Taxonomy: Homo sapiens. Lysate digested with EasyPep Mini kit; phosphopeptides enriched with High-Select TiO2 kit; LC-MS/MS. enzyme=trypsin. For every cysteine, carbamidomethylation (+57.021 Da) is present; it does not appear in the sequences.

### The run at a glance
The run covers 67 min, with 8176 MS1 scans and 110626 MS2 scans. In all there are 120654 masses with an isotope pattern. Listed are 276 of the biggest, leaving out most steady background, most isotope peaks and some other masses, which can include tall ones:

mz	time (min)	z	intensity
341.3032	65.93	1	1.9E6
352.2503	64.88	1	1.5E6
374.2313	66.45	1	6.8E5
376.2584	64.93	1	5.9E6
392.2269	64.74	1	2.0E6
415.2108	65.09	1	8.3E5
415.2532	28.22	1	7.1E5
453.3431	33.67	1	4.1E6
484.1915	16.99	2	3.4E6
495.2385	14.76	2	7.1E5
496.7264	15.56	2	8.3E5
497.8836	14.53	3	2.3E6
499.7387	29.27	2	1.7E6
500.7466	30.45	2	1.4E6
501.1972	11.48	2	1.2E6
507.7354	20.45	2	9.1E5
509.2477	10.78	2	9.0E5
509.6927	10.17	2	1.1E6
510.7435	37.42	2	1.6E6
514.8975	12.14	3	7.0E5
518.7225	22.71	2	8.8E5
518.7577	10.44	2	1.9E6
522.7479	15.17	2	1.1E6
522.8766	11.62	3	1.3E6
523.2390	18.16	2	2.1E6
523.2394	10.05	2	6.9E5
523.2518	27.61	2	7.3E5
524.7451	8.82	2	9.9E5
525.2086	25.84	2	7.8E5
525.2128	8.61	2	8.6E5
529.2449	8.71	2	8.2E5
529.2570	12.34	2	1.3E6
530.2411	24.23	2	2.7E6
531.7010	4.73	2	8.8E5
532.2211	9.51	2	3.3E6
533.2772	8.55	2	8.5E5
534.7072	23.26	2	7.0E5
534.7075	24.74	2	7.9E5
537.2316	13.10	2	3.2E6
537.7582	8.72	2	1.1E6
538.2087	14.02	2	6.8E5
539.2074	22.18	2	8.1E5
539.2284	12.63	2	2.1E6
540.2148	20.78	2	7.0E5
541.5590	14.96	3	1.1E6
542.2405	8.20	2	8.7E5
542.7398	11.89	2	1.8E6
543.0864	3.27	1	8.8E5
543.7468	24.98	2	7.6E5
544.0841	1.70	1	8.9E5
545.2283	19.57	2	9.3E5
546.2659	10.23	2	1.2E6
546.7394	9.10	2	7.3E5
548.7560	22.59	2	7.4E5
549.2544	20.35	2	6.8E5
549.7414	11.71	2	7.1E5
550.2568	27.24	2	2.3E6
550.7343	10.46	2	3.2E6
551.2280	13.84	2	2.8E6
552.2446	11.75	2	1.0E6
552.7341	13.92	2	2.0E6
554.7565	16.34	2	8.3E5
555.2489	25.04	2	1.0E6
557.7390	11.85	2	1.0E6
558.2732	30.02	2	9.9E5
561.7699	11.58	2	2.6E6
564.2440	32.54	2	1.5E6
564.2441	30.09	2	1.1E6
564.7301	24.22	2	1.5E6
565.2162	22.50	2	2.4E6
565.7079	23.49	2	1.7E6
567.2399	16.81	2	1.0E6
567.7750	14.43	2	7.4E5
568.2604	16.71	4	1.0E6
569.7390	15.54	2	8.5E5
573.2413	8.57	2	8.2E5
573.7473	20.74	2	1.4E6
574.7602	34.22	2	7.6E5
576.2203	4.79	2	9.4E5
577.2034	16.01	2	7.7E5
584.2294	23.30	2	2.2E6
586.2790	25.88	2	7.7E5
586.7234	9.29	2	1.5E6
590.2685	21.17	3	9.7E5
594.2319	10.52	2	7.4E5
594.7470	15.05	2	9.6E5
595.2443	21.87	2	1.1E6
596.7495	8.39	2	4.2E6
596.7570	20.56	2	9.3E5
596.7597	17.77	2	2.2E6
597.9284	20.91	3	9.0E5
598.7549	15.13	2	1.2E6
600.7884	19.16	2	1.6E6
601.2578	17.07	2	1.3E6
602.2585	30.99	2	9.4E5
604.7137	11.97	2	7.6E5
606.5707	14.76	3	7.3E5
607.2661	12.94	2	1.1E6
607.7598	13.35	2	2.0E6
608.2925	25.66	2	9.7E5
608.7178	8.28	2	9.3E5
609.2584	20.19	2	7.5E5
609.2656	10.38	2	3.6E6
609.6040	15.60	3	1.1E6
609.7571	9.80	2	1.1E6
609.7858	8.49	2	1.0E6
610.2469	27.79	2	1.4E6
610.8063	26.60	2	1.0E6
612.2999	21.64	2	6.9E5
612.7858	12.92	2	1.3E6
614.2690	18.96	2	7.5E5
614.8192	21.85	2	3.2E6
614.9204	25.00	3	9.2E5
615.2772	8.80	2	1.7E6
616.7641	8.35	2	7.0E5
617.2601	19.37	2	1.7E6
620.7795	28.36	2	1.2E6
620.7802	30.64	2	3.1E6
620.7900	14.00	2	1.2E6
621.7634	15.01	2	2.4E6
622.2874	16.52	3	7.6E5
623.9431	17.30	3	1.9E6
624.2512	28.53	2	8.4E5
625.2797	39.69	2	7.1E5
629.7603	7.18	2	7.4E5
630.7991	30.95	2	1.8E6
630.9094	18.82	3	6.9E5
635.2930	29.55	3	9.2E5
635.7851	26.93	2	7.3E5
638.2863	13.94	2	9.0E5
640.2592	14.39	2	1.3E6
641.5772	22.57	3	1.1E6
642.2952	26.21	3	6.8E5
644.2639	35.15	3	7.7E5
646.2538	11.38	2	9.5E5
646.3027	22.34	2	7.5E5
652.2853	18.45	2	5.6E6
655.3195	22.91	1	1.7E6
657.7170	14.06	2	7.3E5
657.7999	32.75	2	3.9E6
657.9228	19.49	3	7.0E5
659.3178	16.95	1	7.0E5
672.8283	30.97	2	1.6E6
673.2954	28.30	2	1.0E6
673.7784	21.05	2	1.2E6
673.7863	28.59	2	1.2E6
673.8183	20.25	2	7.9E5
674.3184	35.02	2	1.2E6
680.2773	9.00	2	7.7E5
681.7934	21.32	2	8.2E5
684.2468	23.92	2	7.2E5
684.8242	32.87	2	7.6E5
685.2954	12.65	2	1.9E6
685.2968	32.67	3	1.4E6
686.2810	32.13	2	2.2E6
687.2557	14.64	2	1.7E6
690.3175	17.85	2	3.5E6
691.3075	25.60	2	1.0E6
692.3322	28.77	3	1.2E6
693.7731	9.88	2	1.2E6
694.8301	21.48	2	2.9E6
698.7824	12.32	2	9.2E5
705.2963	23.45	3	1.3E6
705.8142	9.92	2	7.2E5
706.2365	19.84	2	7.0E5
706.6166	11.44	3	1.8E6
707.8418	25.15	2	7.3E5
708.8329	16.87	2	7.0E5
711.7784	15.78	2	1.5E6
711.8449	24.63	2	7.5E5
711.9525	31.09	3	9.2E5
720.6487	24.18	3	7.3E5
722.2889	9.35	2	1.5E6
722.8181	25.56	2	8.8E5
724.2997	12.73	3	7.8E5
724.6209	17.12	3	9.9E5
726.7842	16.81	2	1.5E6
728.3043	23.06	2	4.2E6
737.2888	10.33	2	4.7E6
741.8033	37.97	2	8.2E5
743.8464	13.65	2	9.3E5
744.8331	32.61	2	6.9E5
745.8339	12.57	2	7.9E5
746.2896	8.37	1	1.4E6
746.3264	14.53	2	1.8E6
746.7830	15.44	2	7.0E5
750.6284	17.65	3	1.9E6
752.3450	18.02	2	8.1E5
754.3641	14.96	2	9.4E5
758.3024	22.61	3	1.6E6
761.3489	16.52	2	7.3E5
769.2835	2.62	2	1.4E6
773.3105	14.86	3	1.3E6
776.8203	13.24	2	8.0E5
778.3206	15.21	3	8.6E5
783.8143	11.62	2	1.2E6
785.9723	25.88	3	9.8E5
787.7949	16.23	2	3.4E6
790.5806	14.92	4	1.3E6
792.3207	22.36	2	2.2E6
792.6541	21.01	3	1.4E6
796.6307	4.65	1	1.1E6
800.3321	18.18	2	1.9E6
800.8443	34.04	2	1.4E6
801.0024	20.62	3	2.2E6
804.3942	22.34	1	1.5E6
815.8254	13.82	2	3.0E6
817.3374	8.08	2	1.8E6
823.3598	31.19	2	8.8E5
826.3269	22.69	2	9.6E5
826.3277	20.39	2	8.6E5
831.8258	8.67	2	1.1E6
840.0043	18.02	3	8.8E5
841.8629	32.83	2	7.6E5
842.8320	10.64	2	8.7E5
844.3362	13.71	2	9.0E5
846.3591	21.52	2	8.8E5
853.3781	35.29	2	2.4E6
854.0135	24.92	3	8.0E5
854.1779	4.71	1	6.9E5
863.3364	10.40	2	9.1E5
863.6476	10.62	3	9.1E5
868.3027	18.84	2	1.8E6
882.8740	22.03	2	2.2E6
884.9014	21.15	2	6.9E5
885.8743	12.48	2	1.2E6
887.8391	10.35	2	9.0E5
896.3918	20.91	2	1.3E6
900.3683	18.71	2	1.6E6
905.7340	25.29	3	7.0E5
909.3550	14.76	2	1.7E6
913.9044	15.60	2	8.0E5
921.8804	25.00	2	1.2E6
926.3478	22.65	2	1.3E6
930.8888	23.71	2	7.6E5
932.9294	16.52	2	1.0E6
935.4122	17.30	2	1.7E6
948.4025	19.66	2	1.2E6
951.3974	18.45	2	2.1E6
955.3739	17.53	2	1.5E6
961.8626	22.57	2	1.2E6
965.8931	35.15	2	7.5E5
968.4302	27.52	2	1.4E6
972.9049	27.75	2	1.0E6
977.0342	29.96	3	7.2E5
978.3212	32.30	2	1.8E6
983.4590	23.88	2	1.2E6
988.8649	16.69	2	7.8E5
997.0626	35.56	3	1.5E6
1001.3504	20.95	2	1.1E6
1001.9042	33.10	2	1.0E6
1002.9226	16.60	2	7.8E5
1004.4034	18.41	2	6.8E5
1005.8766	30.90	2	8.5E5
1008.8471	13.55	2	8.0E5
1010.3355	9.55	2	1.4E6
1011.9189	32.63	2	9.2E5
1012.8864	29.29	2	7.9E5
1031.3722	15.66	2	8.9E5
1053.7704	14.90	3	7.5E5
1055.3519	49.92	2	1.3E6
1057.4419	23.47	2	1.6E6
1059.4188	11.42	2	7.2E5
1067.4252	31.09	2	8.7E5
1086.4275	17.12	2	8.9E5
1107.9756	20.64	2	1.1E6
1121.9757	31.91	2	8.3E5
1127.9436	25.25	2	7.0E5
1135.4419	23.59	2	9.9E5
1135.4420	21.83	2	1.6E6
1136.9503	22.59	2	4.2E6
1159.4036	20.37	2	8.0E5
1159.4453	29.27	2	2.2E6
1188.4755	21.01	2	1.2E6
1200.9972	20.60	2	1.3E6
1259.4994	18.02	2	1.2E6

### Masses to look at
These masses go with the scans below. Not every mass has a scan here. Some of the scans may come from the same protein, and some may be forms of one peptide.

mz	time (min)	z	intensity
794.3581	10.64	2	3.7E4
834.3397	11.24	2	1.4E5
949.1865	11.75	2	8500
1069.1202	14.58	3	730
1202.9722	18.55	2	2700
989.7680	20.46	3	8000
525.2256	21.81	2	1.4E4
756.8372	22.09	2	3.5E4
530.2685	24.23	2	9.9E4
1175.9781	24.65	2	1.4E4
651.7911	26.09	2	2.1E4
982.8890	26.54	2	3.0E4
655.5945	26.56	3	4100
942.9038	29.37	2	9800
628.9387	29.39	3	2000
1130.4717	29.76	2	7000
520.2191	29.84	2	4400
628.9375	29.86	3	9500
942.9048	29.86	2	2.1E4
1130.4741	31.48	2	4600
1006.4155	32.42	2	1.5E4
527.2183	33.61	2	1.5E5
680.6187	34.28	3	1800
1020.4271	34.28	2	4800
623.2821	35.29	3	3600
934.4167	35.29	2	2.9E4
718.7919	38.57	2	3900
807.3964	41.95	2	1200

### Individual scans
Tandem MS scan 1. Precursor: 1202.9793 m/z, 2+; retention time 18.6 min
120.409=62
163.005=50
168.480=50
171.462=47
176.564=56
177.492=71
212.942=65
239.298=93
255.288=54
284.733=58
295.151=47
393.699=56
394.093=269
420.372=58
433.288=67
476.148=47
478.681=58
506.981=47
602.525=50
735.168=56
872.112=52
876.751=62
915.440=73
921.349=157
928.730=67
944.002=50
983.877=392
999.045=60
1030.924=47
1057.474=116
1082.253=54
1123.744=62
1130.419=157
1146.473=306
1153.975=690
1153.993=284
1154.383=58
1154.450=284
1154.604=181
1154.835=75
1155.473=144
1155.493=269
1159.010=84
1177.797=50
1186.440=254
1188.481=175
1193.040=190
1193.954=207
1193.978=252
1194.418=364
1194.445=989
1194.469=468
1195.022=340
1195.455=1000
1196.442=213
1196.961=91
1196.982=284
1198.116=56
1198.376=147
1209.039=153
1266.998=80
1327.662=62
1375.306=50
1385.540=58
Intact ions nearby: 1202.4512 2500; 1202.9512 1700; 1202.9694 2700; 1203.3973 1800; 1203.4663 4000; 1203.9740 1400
Marked peaks: no assignments
Peptide: no confident match

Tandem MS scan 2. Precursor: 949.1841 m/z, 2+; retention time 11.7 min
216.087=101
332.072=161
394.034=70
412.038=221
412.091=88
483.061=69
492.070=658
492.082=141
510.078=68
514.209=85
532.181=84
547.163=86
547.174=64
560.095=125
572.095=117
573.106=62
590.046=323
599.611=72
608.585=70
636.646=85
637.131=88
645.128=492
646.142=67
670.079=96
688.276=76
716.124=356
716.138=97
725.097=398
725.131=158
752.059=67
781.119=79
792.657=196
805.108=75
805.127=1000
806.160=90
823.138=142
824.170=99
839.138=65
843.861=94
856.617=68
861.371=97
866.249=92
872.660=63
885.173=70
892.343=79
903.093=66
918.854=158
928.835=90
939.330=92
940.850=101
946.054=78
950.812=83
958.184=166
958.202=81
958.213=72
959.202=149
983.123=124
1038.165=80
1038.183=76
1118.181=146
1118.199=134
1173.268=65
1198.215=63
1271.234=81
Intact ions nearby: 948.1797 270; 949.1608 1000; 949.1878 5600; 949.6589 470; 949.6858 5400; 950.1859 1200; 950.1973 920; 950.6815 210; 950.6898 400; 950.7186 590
Marked peaks: no assignments
Peptide: no reliable match

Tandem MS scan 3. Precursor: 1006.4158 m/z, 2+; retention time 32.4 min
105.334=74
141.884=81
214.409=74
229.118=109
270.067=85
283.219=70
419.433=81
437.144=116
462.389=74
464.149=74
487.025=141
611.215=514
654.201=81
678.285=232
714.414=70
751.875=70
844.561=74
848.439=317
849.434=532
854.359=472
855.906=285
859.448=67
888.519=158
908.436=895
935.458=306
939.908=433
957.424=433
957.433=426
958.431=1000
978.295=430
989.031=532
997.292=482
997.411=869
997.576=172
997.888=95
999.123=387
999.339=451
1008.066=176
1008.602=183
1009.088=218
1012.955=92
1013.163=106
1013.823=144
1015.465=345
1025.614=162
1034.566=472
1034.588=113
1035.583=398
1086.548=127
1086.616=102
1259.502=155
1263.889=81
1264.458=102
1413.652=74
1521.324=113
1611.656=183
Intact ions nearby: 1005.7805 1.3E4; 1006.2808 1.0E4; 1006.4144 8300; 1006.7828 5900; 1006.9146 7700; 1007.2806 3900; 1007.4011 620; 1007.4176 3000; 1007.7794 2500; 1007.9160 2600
Marked peaks: y7 = 848.439; y8 +S = 935.458; b6 = 611.215; b9 +AS[Phospho]E = 978.295; precursor-H3PO4²⁺ = 957.424; precursor-H2O²⁺ = 997.411; precursor-NH3²⁺ = 997.888
Peptide: KGSS[Phospho]GNAS[Phospho]EVSVACLTER 25%; or KGS[Phospho]SGNAS[Phospho]EVSVACLTER 25%
Localization is not certain.
Protein: Cytospin-A (SPECC1L, Q69YQ0), if the peptide is right

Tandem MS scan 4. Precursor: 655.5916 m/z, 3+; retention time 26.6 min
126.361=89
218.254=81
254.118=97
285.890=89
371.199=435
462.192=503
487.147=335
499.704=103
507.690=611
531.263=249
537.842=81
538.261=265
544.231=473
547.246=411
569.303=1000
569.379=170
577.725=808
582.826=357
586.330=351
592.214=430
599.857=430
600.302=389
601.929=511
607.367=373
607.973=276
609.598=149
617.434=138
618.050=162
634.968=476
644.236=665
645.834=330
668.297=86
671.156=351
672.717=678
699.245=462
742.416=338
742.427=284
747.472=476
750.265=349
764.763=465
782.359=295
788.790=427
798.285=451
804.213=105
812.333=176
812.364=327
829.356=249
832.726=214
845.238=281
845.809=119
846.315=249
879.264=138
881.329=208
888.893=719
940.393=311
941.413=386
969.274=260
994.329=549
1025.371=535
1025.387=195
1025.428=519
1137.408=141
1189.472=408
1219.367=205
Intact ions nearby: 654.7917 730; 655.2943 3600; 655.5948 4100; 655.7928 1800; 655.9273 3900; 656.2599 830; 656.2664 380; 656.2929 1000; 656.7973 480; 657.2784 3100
Marked peaks: y5 = 668.297; y6 +N = 782.359; y7 +Y[Phospho] = 1025.387; b3 +DRV = 371.199; b5 +PT = 569.303; b6 +Y[Phospho] = 812.333; b7 +Q = 940.393; b8²⁺ +Y[Phospho] = 592.214; y11-H2O²⁺ = 788.790; b7-NH3²⁺ = 462.192
Peptide: DRVPTY[Phospho]QY[Phospho]NMNFEK 90%
Protein: Caspase-7 (CASP7, P55210)

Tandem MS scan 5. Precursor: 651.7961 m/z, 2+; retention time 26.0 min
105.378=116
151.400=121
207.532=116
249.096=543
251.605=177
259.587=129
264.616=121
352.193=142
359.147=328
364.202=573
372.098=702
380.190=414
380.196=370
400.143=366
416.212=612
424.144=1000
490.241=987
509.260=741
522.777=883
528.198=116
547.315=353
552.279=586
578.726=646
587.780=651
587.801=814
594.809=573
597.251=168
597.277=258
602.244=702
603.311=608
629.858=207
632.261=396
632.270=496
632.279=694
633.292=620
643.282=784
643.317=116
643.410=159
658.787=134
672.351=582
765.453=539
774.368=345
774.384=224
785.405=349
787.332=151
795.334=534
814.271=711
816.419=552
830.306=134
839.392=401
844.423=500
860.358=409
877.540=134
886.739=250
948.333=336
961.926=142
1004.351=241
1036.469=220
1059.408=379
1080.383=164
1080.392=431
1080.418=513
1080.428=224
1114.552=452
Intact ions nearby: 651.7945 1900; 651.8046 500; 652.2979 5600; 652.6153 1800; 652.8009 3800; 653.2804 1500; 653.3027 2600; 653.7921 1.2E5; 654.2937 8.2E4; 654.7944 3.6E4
Marked peaks: y4 = 632.270; y5 +Y = 795.334; y7 +LQ = 1036.469; b3 +EHL = 380.190; b2-H2O = 249.096; b4-H2O = 490.241; a3 = 352.193; precursor-NH3²⁺ = 643.282
Peptide: EHLQYLY[Phospho]EK 90%
Protein: Protein artemis (DCLRE1C, Q96SD1)

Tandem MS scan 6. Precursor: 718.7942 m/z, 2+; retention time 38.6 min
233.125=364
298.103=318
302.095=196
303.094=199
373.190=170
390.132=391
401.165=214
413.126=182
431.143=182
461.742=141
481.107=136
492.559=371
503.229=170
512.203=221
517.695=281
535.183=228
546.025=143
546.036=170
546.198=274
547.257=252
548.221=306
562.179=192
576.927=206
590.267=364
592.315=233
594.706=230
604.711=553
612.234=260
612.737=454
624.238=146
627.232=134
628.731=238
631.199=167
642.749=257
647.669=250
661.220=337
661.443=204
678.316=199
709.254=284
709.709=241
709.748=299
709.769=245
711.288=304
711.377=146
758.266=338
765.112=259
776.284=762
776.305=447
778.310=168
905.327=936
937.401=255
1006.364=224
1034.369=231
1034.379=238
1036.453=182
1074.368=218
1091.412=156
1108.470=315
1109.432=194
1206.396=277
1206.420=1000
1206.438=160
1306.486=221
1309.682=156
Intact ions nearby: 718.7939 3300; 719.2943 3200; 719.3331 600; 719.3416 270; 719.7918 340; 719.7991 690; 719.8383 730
Marked peaks: b6 = 776.284; b7 +E = 905.327; b8 +E = 1034.369; b9²⁺ +G = 546.198; b10 +D = 1206.420; b5-H2O = 627.232; b6-H2O = 758.266; b9-NH3 = 1074.368; b10-H2O²⁺ = 594.706; int MEE = 390.132; int EEGD = 431.143
Peptide: RSS[Phospho]FSMEEGDVL 45%; or RS[Phospho]SFSMEEGDVL 40%; or RSSFS[Phospho]MEEGDVL 15%
Localization is not certain.
Protein: Transcription factor EB (TFEB, P19484)

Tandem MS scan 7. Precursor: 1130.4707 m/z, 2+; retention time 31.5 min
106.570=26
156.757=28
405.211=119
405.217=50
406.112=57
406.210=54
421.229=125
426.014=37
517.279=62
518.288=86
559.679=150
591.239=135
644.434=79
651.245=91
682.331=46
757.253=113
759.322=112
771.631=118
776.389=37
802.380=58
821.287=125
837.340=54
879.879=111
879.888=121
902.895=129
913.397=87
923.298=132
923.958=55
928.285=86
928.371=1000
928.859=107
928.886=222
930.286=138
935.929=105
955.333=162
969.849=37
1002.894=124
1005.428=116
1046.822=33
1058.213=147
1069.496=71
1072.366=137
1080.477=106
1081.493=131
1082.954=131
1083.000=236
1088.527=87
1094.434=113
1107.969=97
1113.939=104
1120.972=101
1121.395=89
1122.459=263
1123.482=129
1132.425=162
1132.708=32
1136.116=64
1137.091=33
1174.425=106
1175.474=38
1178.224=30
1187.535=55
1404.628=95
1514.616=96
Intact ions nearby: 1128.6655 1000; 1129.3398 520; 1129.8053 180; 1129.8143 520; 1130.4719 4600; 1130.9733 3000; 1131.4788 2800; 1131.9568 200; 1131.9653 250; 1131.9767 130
Marked peaks: y4 = 517.279; y10 = 1174.425; y17²⁺ = 928.371; b3 +QYL = 405.211; b7 = 802.380; b13 = 1404.628; y18-H3PO4²⁺ = 935.929; b8-NH3 = 913.397; b10-NH3 = 1069.496; precursor-H3PO4²⁺ = 1081.493
Peptide: QYLPGNEQGVACSGS[Phospho]DPSWK 70%; or QYLPGNEQGVACS[Phospho]GSDPSWK 20%
Localization is not certain.
Protein: Probable cytosolic iron-sulfur protein assembly protein CIAO1 (CIAO1, O76071)

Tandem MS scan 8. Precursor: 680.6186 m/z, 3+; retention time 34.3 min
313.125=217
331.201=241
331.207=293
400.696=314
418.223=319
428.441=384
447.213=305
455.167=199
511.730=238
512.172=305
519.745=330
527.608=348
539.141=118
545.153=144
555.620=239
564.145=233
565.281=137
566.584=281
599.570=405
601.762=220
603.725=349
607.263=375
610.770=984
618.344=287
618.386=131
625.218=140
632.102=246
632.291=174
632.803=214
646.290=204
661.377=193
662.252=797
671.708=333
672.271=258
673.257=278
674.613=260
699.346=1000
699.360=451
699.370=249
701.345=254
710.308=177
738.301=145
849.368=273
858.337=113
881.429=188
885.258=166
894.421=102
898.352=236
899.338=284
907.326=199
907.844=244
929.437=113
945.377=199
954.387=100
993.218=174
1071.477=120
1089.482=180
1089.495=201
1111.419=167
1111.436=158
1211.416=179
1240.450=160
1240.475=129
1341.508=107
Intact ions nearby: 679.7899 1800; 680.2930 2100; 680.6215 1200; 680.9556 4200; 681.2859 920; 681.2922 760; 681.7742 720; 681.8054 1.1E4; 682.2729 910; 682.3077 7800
Marked peaks: y5 = 699.346; y6²⁺ +T = 400.696; y7 +E = 929.437; y13²⁺ = 907.326; b4 = 607.263; b5 +M = 738.301; b8 +DEE = 1111.419; b9 +E = 1240.450; b10 +T = 1341.508; y13-H2O²⁺ = 898.352; b10-H2O²⁺ = 662.252; a5 = 710.308; precursor-H2O³⁺ = 674.613; int IY[Phospho]HM = 625.218
Peptide: IIY[Phospho]HMDEEETPY[Phospho]LVK 90%
Protein: Segment polarity protein dishevelled homolog DVL-1 (DVL1, O14640) (or a close relative)

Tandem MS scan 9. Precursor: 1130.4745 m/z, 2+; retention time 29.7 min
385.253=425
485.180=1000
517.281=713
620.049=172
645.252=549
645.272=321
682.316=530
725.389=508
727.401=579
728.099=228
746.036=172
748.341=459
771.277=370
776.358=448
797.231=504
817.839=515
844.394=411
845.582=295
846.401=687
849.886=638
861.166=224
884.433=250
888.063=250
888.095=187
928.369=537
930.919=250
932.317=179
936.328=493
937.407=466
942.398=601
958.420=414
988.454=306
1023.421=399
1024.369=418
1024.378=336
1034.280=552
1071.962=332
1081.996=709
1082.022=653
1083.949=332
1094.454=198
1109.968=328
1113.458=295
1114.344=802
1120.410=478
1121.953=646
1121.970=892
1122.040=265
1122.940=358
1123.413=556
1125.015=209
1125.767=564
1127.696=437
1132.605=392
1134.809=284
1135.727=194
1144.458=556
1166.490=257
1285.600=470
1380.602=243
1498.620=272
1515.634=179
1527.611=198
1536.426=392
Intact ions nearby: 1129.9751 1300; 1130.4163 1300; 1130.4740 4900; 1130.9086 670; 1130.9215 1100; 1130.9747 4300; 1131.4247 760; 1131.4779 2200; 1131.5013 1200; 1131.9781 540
Marked peaks: y4 = 517.281; y7 +GSD = 776.358; y9 +CS = 1023.421; y10 +A = 1094.454; b3 +QY[Phospho]L = 485.180; b10 = 1166.490; precursor-NH3²⁺ = 1121.953
Peptide: QY[Phospho]LPGNEQGVACSGSDPSWK 90%
Protein: Probable cytosolic iron-sulfur protein assembly protein CIAO1 (CIAO1, O76071)

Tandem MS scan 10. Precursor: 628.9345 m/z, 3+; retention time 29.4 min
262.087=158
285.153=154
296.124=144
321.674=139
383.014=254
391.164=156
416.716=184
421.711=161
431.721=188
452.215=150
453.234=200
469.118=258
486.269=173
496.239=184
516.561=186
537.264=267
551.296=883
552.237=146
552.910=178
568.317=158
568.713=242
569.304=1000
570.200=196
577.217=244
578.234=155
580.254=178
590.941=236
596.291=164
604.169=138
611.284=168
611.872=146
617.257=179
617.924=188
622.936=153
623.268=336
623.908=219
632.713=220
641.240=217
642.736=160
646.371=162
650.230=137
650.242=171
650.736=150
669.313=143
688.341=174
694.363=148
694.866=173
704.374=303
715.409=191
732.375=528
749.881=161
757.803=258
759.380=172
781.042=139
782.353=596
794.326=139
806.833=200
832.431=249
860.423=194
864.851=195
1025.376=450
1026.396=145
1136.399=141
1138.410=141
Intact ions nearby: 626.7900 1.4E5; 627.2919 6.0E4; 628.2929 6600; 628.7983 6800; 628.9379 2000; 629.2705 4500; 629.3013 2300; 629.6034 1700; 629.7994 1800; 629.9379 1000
Relative to scan 4, the neutral mass is about 79.97 Da lighter. Shared peaks include scan 4's b5, y6 and y7. Shifted by that mass, divided by the ion's charge: scan 4's b6 to 732.375, b7 to 860.423, b8²⁺ to 552.237.
Marked peaks: y4 = 537.264; y6 +NM = 782.353; y7 +Y[Phospho] = 1025.376; y8²⁺ +Q = 577.217; y11²⁺ +PTY = 757.803; b5 = 569.304; b5²⁺ = 285.153; b6 +Y = 732.375; b7 +Q = 860.423; b8²⁺ +Y[Phospho] = 552.237; y8-NH3 = 1136.399; y8-NH3²⁺ = 568.713; y9-NH3²⁺ = 650.242; b5-H2O = 551.296; b7-H2O²⁺ = 421.711; a6 = 704.374; a7 = 832.431; precursor-H2O³⁺ = 622.936; precursor-NH3³⁺ = 623.268
Peptide: DRVPTYQY[Phospho]NMNFEK 90%
Protein: Caspase-7 (CASP7, P55210)

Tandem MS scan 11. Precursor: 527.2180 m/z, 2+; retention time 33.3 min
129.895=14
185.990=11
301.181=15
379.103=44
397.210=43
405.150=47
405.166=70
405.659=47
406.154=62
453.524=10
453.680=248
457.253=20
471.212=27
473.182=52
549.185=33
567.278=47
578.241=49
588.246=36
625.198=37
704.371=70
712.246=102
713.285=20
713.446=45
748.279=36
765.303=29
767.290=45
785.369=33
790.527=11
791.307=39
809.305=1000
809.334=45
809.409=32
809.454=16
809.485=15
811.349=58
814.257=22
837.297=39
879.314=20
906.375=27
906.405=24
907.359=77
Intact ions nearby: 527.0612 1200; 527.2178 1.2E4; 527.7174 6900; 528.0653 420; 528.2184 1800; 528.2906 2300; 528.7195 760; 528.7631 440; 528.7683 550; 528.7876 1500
Marked peaks: y3 +Y[Phospho]MR = 549.185; y4 +Y = 712.246; y5 +P = 809.305; y5²⁺ = 405.150; y6 +P = 906.375; y6²⁺ = 453.680; b5 = 748.279; b6 +M = 879.314
Peptide: FPPYY[Phospho]MR 98%
Protein: Y-box-binding protein 1 (YBX1, P67809)

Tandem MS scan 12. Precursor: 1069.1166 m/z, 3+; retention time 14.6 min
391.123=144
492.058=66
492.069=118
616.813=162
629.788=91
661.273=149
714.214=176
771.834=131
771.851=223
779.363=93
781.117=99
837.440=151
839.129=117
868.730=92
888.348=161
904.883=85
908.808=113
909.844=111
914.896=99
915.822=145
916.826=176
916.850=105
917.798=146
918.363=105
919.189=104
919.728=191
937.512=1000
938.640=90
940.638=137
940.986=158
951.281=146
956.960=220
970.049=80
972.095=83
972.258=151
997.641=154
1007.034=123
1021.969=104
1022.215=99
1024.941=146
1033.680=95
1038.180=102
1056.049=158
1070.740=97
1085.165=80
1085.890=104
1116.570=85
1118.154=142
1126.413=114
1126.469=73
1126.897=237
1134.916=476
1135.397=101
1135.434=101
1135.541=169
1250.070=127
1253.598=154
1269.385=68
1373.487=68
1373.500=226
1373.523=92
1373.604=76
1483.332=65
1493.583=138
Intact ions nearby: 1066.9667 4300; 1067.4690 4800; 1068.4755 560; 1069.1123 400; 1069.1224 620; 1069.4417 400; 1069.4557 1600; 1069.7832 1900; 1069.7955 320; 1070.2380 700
Marked peaks: no assignments
Peptide: no reliable match

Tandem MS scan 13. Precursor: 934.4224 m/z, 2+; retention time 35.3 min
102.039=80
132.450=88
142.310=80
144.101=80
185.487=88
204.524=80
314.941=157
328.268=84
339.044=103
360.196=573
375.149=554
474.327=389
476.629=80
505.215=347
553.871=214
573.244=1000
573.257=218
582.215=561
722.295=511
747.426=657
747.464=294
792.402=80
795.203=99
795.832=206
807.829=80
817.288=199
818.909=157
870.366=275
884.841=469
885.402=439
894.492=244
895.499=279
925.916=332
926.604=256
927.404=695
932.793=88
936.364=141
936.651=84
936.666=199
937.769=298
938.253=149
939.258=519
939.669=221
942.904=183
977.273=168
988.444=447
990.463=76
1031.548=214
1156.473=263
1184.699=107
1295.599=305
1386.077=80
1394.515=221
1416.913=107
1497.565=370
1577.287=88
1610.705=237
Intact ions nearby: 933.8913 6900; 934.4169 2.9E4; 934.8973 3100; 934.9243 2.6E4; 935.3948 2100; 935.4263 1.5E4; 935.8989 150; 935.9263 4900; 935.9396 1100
Marked peaks: y4 = 474.327; y7 +GTD = 747.426; y8 +F = 894.492; y11 +Y[Phospho]SA = 1295.599; y14 +EAD = 1610.705; y15²⁺ +E = 870.366; b5 = 573.257; b12 = 1394.515; b14-H2O²⁺ = 795.832; precursor-NH3²⁺ = 925.916; int GTDT = 375.149; y8 isotope = 895.499
Peptide: KEEADY[Phospho]SAFGTDTLIK 90%
Protein: Partitioning defective 6 homolog beta (PARD6B, Q9BYG5)

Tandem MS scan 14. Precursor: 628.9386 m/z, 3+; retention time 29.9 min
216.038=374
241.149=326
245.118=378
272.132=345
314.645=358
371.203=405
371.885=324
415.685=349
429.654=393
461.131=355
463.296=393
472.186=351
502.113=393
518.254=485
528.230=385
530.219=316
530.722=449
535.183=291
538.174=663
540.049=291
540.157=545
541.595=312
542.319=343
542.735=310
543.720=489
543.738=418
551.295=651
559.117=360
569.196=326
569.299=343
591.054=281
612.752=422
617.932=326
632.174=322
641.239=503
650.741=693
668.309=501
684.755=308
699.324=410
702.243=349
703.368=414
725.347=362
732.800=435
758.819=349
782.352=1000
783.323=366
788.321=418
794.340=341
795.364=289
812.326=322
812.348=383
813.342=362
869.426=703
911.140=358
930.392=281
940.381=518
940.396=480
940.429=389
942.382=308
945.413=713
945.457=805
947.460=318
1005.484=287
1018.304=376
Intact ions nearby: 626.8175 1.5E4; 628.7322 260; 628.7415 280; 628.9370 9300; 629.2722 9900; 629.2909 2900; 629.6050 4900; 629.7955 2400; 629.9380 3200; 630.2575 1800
Against scan 4, this peptide measures about 79.96 Da lighter. Shared peaks include scan 4's b3, b5, b6, b7, y5 and y6. Moved by the same mass: that scan's y7 to 945.413.
Marked peaks: y5 = 668.309; y6 +N = 782.352; y7 +Y = 945.413; b2 +DR = 272.132; b3 +V = 371.203; b5 +PT = 569.299; b6 +Y[Phospho] = 812.326; b7 +Q = 940.396; y8-H2O²⁺ = 528.230; b5-H2O = 551.295; b8-NH3²⁺ = 543.720
Peptide: DRVPTY[Phospho]QYNMNFEK 95%; or DRVPT[Phospho]YQYNMNFEK 5%
Localization is not certain.
Protein: Caspase-7 (CASP7, P55210)

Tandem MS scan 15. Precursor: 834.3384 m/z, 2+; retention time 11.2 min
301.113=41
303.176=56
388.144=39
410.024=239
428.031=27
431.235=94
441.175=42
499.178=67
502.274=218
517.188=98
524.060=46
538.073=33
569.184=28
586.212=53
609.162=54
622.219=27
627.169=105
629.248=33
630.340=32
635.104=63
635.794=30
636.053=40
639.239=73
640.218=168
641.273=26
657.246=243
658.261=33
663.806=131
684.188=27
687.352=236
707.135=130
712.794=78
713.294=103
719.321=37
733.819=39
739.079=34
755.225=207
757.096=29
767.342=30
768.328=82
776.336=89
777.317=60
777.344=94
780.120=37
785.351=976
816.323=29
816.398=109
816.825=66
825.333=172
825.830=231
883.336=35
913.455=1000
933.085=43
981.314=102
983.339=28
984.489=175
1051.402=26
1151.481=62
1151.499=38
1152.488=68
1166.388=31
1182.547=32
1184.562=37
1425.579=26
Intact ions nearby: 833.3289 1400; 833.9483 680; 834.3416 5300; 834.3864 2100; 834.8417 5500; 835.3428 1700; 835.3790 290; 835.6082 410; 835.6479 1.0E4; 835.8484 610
Marked peaks: y2 +QR = 303.176; y3 +Q = 431.235; y4 +A = 502.274; y5 +Q = 630.340; y6 +G = 687.352; y7 +E = 816.398; y8 +P = 913.455; y9 +A = 984.489; y10 +S[Phospho] = 1151.481; y13²⁺ +GSE = 712.794; y14²⁺ +E = 777.317; b3 +NEG = 301.113; b4 +S = 388.144; b5 +E = 517.188; b6 +S[Phospho] = 684.188; b7 +A = 755.225; b9 +PE = 981.314; b11 +GQ = 1166.388; y11-H3PO4 = 1182.547; y13-H3PO4²⁺ = 663.806; b5-H2O = 499.178; b6-H3PO4 = 586.212; b7-H3PO4 = 657.246; b9-H3PO4 = 883.336; precursor-H3PO4²⁺ = 785.351; precursor-H2O²⁺ = 825.333; precursor-NH3²⁺ = 825.830; y13²⁺ isotope = 713.294; y10 isotope = 1152.488
Peptide: NEGSES[Phospho]APEGQAQQR 99%
Protein: Y-box-binding protein 1 (YBX1, P67809)

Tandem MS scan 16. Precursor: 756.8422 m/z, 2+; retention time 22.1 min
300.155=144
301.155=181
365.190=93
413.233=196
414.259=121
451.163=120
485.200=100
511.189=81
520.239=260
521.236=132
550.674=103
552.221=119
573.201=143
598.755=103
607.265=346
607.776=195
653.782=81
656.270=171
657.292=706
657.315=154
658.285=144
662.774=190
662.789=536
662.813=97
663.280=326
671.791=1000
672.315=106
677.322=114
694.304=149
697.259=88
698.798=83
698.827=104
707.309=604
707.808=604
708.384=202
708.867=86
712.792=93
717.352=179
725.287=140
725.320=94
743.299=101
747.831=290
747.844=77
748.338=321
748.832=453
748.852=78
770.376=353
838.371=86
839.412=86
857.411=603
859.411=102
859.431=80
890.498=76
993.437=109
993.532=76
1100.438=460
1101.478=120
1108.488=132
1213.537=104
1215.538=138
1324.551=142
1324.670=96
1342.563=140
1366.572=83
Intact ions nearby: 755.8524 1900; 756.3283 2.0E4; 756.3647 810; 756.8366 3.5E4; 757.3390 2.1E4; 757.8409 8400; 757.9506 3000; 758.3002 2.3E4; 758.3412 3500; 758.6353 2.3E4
Marked peaks: y5 = 520.239; y6 +H = 657.292; y7 +I = 770.376; y8 +S = 857.411; y9 +Y[Phospho] = 1100.438; y10 +L = 1213.537; y10²⁺ = 607.265; y11 +E = 1342.563; y11²⁺ = 671.791; y12²⁺ +A = 707.309; b3 +VAE = 300.155; b4 +L = 413.233; b5 +Y[Phospho] = 656.270; b6 +S = 743.299; b8 +IH = 993.437; b12 = 1366.572; y3-H2O = 301.155; y8-H2O = 839.412; y10-NH3²⁺ = 598.755; y11-H2O = 1324.551; y11-H2O²⁺ = 662.789; y11-NH3²⁺ = 663.280; y12-NH3²⁺ = 698.798; b6-H2O = 725.287; b7-H2O = 838.371; precursor-H2O²⁺ = 747.831; precursor-NH3²⁺ = 748.338; int IHN = 365.190; y12²⁺ isotope = 707.808
Peptide: VAELY[Phospho]SIHNSGDK 99%
Protein: Cytospin-A (SPECC1L, Q69YQ0)

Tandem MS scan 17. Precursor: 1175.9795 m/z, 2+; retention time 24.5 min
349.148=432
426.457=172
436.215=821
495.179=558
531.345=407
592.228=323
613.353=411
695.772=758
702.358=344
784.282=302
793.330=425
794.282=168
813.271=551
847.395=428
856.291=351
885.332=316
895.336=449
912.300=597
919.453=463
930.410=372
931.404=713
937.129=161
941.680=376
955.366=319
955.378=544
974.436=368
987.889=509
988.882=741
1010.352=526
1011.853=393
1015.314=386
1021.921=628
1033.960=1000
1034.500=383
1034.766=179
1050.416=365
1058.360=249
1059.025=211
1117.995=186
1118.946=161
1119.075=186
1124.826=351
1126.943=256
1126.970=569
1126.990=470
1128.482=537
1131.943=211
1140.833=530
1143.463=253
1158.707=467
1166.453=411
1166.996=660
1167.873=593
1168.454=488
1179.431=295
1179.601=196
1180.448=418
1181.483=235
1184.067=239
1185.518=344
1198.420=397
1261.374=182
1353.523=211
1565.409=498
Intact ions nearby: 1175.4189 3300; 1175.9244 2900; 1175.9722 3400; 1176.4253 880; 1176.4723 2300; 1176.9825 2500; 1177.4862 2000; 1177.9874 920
Marked peaks: y3 +CCR = 495.179; y4 +P = 592.228; y6 +PS[Phospho] = 856.291; y7 +V = 955.366; y9 +PQ = 1180.448; y18²⁺ = 1050.416; y19²⁺ +H = 1118.946; precursor-H3PO4²⁺ = 1126.990
Peptide: NHLS[Phospho]PQQGGATPQVPS[Phospho]PCCR 55%; or NHLSPQQGGAT[Phospho]PQVPS[Phospho]PCCR 35%
Localization is not certain.
Protein: Sentrin-specific protease 3 (SENP3, Q9H4L4)

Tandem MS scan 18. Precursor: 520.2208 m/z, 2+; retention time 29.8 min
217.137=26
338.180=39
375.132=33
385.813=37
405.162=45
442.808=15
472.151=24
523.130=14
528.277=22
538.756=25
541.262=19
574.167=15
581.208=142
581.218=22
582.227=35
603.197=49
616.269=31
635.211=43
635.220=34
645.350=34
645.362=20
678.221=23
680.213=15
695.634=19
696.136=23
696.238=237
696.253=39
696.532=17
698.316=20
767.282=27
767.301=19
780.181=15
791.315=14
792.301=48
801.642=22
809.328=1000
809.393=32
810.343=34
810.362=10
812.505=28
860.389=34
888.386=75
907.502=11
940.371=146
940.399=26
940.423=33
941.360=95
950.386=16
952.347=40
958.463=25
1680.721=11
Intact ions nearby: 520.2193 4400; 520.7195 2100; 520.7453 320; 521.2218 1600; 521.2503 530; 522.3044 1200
Marked peaks: y2 +YR = 338.180; y3 +Y[Phospho] = 581.208; y4 +D = 696.238; y5 +L = 809.328; y5²⁺ = 405.162; y6 +M = 940.371; y4-H2O = 678.221; y5-H2O = 791.315; y5-NH3 = 792.301; int LDY[Phospho]Y = 635.211
Peptide: VMLDY[Phospho]YR 95%
Protein: Protein bicaudal D homolog 2 (BICD2, Q8TD16) (or a close relative)

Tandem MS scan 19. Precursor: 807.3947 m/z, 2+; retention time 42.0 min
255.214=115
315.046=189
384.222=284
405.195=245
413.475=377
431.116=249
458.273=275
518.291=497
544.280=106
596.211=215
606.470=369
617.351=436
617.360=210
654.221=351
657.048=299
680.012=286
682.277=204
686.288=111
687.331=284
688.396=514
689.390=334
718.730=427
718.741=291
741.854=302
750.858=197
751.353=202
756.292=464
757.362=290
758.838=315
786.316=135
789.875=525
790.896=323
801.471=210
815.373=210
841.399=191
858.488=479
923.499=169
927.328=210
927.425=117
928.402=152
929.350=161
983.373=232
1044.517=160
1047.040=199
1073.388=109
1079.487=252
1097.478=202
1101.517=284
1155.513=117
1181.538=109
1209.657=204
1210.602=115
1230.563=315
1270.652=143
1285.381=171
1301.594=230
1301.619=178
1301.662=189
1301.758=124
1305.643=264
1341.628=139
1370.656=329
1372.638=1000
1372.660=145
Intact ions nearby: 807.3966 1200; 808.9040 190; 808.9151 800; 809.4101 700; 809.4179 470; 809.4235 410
Marked peaks: y3 +EEK = 405.195; y4 +L = 518.291; y5 +V = 617.351; y6 +A = 688.396; y7 +L = 801.471; y8 +G = 858.488; y9 +Y[Phospho] = 1101.517; y10 +E = 1230.563; y11 +A = 1301.594; y12 +A = 1372.638; y13²⁺ +Q = 750.858; b4 = 384.222; b6 +EY[Phospho] = 756.292; y13-H2O²⁺ = 741.854; b10-NH3 = 1079.487; y13²⁺ isotope = 751.353
Peptide: IQAAEY[Phospho]GLAVLEEK 99%
Protein: Protein bicaudal D homolog 2 (BICD2, Q8TD16)

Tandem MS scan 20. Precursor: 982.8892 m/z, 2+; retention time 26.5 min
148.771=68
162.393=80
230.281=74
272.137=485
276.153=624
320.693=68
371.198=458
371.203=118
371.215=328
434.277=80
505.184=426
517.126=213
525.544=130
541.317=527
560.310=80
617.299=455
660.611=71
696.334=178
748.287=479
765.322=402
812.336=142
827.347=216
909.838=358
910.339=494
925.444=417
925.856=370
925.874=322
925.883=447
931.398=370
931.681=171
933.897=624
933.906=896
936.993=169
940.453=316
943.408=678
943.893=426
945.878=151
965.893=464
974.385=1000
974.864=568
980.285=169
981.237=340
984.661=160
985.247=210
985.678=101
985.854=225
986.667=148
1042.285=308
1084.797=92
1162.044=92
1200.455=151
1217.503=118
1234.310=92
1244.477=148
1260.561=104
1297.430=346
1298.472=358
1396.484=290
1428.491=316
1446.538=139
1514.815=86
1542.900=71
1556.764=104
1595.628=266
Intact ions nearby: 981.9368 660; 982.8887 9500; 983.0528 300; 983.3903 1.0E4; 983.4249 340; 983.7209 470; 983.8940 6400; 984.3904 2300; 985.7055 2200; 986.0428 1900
Relative to scan 14, the neutral mass is about 79.97 Da heavier. Recurring here: that scan's b2, b3 and b6.
Marked peaks: y2 +EK = 276.153; y9 = 1396.484; b2 +DR = 272.137; b3 +V = 371.203; b6 +PTY[Phospho] = 812.336; b10 = 1428.491; b13²⁺ +NFE = 909.838; y6-NH3 = 765.322; precursor-H3PO4²⁺ = 933.897; precursor-NH3²⁺ = 974.385; b13²⁺ isotope = 910.339
Peptide: DRVPTY[Phospho]QY[Phospho]NMNFEK 98%
Protein: Caspase-7 (CASP7, P55210)

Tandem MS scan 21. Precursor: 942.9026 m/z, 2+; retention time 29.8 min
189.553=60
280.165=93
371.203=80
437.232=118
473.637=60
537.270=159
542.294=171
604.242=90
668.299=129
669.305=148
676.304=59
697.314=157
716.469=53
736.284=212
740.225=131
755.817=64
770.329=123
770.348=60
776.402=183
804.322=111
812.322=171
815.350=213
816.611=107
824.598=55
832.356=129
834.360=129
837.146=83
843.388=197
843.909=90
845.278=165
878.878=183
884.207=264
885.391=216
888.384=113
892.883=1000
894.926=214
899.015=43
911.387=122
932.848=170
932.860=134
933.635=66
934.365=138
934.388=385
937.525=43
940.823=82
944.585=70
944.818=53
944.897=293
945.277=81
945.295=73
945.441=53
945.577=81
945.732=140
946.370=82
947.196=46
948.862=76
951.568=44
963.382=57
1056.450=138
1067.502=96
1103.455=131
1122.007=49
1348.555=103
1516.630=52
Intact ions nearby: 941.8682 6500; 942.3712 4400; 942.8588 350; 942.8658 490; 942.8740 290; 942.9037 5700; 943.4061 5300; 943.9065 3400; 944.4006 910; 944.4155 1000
The same neutral mass as scan 14, in a different charge state and at about the same time. The peaks in common include scan 14's b3, b6 and y5.
Marked peaks: y4 = 537.270; y5 +M = 668.299; y13²⁺ = 885.391; b3 +DRV = 371.203; b6 +PTY[Phospho] = 812.322; b8 +QY = 1103.455; b10 +NM = 1348.555; y8-NH3 = 1056.450; precursor-NH3²⁺ = 934.388
Peptide: DRVPTY[Phospho]QYNMNFEK 85%
Protein: Caspase-7 (CASP7, P55210)

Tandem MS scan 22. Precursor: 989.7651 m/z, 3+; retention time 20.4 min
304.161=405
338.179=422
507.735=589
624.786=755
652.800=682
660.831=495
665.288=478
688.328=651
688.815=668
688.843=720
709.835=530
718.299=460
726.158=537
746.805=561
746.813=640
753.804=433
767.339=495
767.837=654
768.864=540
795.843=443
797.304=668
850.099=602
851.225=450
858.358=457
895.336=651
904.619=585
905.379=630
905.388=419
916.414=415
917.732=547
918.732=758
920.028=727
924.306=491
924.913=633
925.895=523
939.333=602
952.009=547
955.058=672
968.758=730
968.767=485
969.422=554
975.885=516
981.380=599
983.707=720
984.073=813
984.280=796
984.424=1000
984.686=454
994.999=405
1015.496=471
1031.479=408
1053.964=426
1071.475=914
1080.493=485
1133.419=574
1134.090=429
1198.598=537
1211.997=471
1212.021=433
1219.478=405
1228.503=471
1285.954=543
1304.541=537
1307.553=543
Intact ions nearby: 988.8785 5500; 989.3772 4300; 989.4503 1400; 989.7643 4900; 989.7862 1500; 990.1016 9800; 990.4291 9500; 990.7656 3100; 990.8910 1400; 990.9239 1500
Marked peaks: no assignments
Peptide: no confident match

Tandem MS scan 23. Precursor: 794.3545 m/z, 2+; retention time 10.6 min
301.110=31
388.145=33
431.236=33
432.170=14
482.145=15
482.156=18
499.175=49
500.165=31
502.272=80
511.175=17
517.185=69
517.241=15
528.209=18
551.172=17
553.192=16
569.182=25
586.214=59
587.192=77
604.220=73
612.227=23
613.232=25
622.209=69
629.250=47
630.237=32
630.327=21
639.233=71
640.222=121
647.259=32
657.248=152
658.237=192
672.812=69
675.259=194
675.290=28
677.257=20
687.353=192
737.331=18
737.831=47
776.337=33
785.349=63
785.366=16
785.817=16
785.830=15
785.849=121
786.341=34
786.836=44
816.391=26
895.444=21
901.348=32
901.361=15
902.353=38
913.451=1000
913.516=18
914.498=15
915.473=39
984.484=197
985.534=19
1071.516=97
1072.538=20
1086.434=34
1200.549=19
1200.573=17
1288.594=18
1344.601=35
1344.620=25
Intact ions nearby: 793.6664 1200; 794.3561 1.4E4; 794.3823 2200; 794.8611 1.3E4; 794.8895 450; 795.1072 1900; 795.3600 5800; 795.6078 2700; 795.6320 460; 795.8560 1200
Relative to scan 15, this peptide measures about 79.97 Da lighter. The peaks in common include that scan's b5, y3, y4, y5, y6, y7, y8 and y9. Shifted by that mass: scan 15's b6 to 604.220, b7 to 675.259, b9 to 901.348, b11 to 1086.434, y10 to 1071.516.
Marked peaks: y3 +QQR = 431.236; y4 +A = 502.272; y5 +Q = 630.327; y6 +G = 687.353; y7 +E = 816.391; y8 +P = 913.451; y9 +A = 984.484; y10 +S = 1071.516; y11 +E = 1200.549; y13 +GS = 1344.620; y13²⁺ = 672.812; y14²⁺ +E = 737.331; b3 +NEG = 301.110; b4 +S = 388.145; b5 +E = 517.185; b6 +S = 604.220; b7 +A = 675.259; b9 +PE = 901.348; b11 +GQ = 1086.434; y8-H2O = 895.444; b5-H2O = 499.175; b5-NH3 = 500.165; b6-H2O = 586.214; b6-NH3 = 587.192; b7-H2O = 657.248; b7-NH3 = 658.237; a7 = 647.259; precursor-H2O²⁺ = 785.349; precursor-NH3²⁺ = 785.849
Peptide: NEGSESAPEGQAQQR 99%
Protein: Y-box-binding protein 1 (YBX1, P67809)

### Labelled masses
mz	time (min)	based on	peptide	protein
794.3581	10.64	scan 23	NEGSESAPEGQAQQR	YBX1
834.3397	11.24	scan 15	NEGSES[Phospho]APEGQAQQR	YBX1
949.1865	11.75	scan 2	not assigned	-
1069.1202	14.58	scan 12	not assigned	-
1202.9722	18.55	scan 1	not assigned	-
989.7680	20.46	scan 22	not assigned	-
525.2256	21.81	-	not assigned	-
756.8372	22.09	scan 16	VAELY[Phospho]SIHNSGDK	SPECC1L
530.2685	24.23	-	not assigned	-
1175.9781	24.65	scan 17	NHLS[Phospho]PQQGGATPQVPS[Phospho]PCCR (site uncertain)	SENP3
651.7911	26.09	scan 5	EHLQYLY[Phospho]EK	DCLRE1C
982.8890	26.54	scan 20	DRVPTY[Phospho]QY[Phospho]NMNFEK	CASP7
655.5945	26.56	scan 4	DRVPTY[Phospho]QY[Phospho]NMNFEK	CASP7
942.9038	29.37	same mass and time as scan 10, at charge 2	DRVPTYQY[Phospho]NMNFEK	CASP7
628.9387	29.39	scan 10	DRVPTYQY[Phospho]NMNFEK	CASP7
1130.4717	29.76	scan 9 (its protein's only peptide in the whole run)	QY[Phospho]LPGNEQGVACSGSDPSWK	CIAO1 (rests on one peptide)
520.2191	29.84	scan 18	VMLDY[Phospho]YR	BICD2 (or a close relative)
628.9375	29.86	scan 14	DRVPTY[Phospho]QYNMNFEK (site uncertain)	CASP7
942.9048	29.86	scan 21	DRVPTY[Phospho]QYNMNFEK	CASP7
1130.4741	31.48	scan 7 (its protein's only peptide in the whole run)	QYLPGNEQGVACSGS[Phospho]DPSWK (site uncertain)	CIAO1 (rests on one peptide)
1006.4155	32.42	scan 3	KGSS[Phospho]GNAS[Phospho]EVSVACLTER (only a guess)	SPECC1L, if the peptide is right
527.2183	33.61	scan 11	FPPYY[Phospho]MR	YBX1
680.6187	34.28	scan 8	IIY[Phospho]HMDEEETPY[Phospho]LVK	DVL1 (or a close relative)
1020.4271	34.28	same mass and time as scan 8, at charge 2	IIY[Phospho]HMDEEETPY[Phospho]LVK	DVL1 (or a close relative)
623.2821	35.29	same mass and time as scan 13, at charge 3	KEEADY[Phospho]SAFGTDTLIK	PARD6B
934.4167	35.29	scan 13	KEEADY[Phospho]SAFGTDTLIK	PARD6B
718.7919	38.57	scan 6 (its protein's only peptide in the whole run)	RSS[Phospho]FSMEEGDVL (site uncertain)	TFEB (rests on one peptide)
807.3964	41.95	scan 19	IQAAEY[Phospho]GLAVLEEK	BICD2

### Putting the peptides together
- Scans 11, 15 and 23: 2 peptides of Y-box-binding protein 1 (YBX1, P67809). These scans cover residues 171-185 and 193-199 of its 324 residues.
- Scans 18 and 19: 2 peptides of Protein bicaudal D homolog 2 (BICD2, Q8TD16). These scans cover residues 41-54 and 552-558 of its 824 residues. 1 of the peptides could also come from a close relative.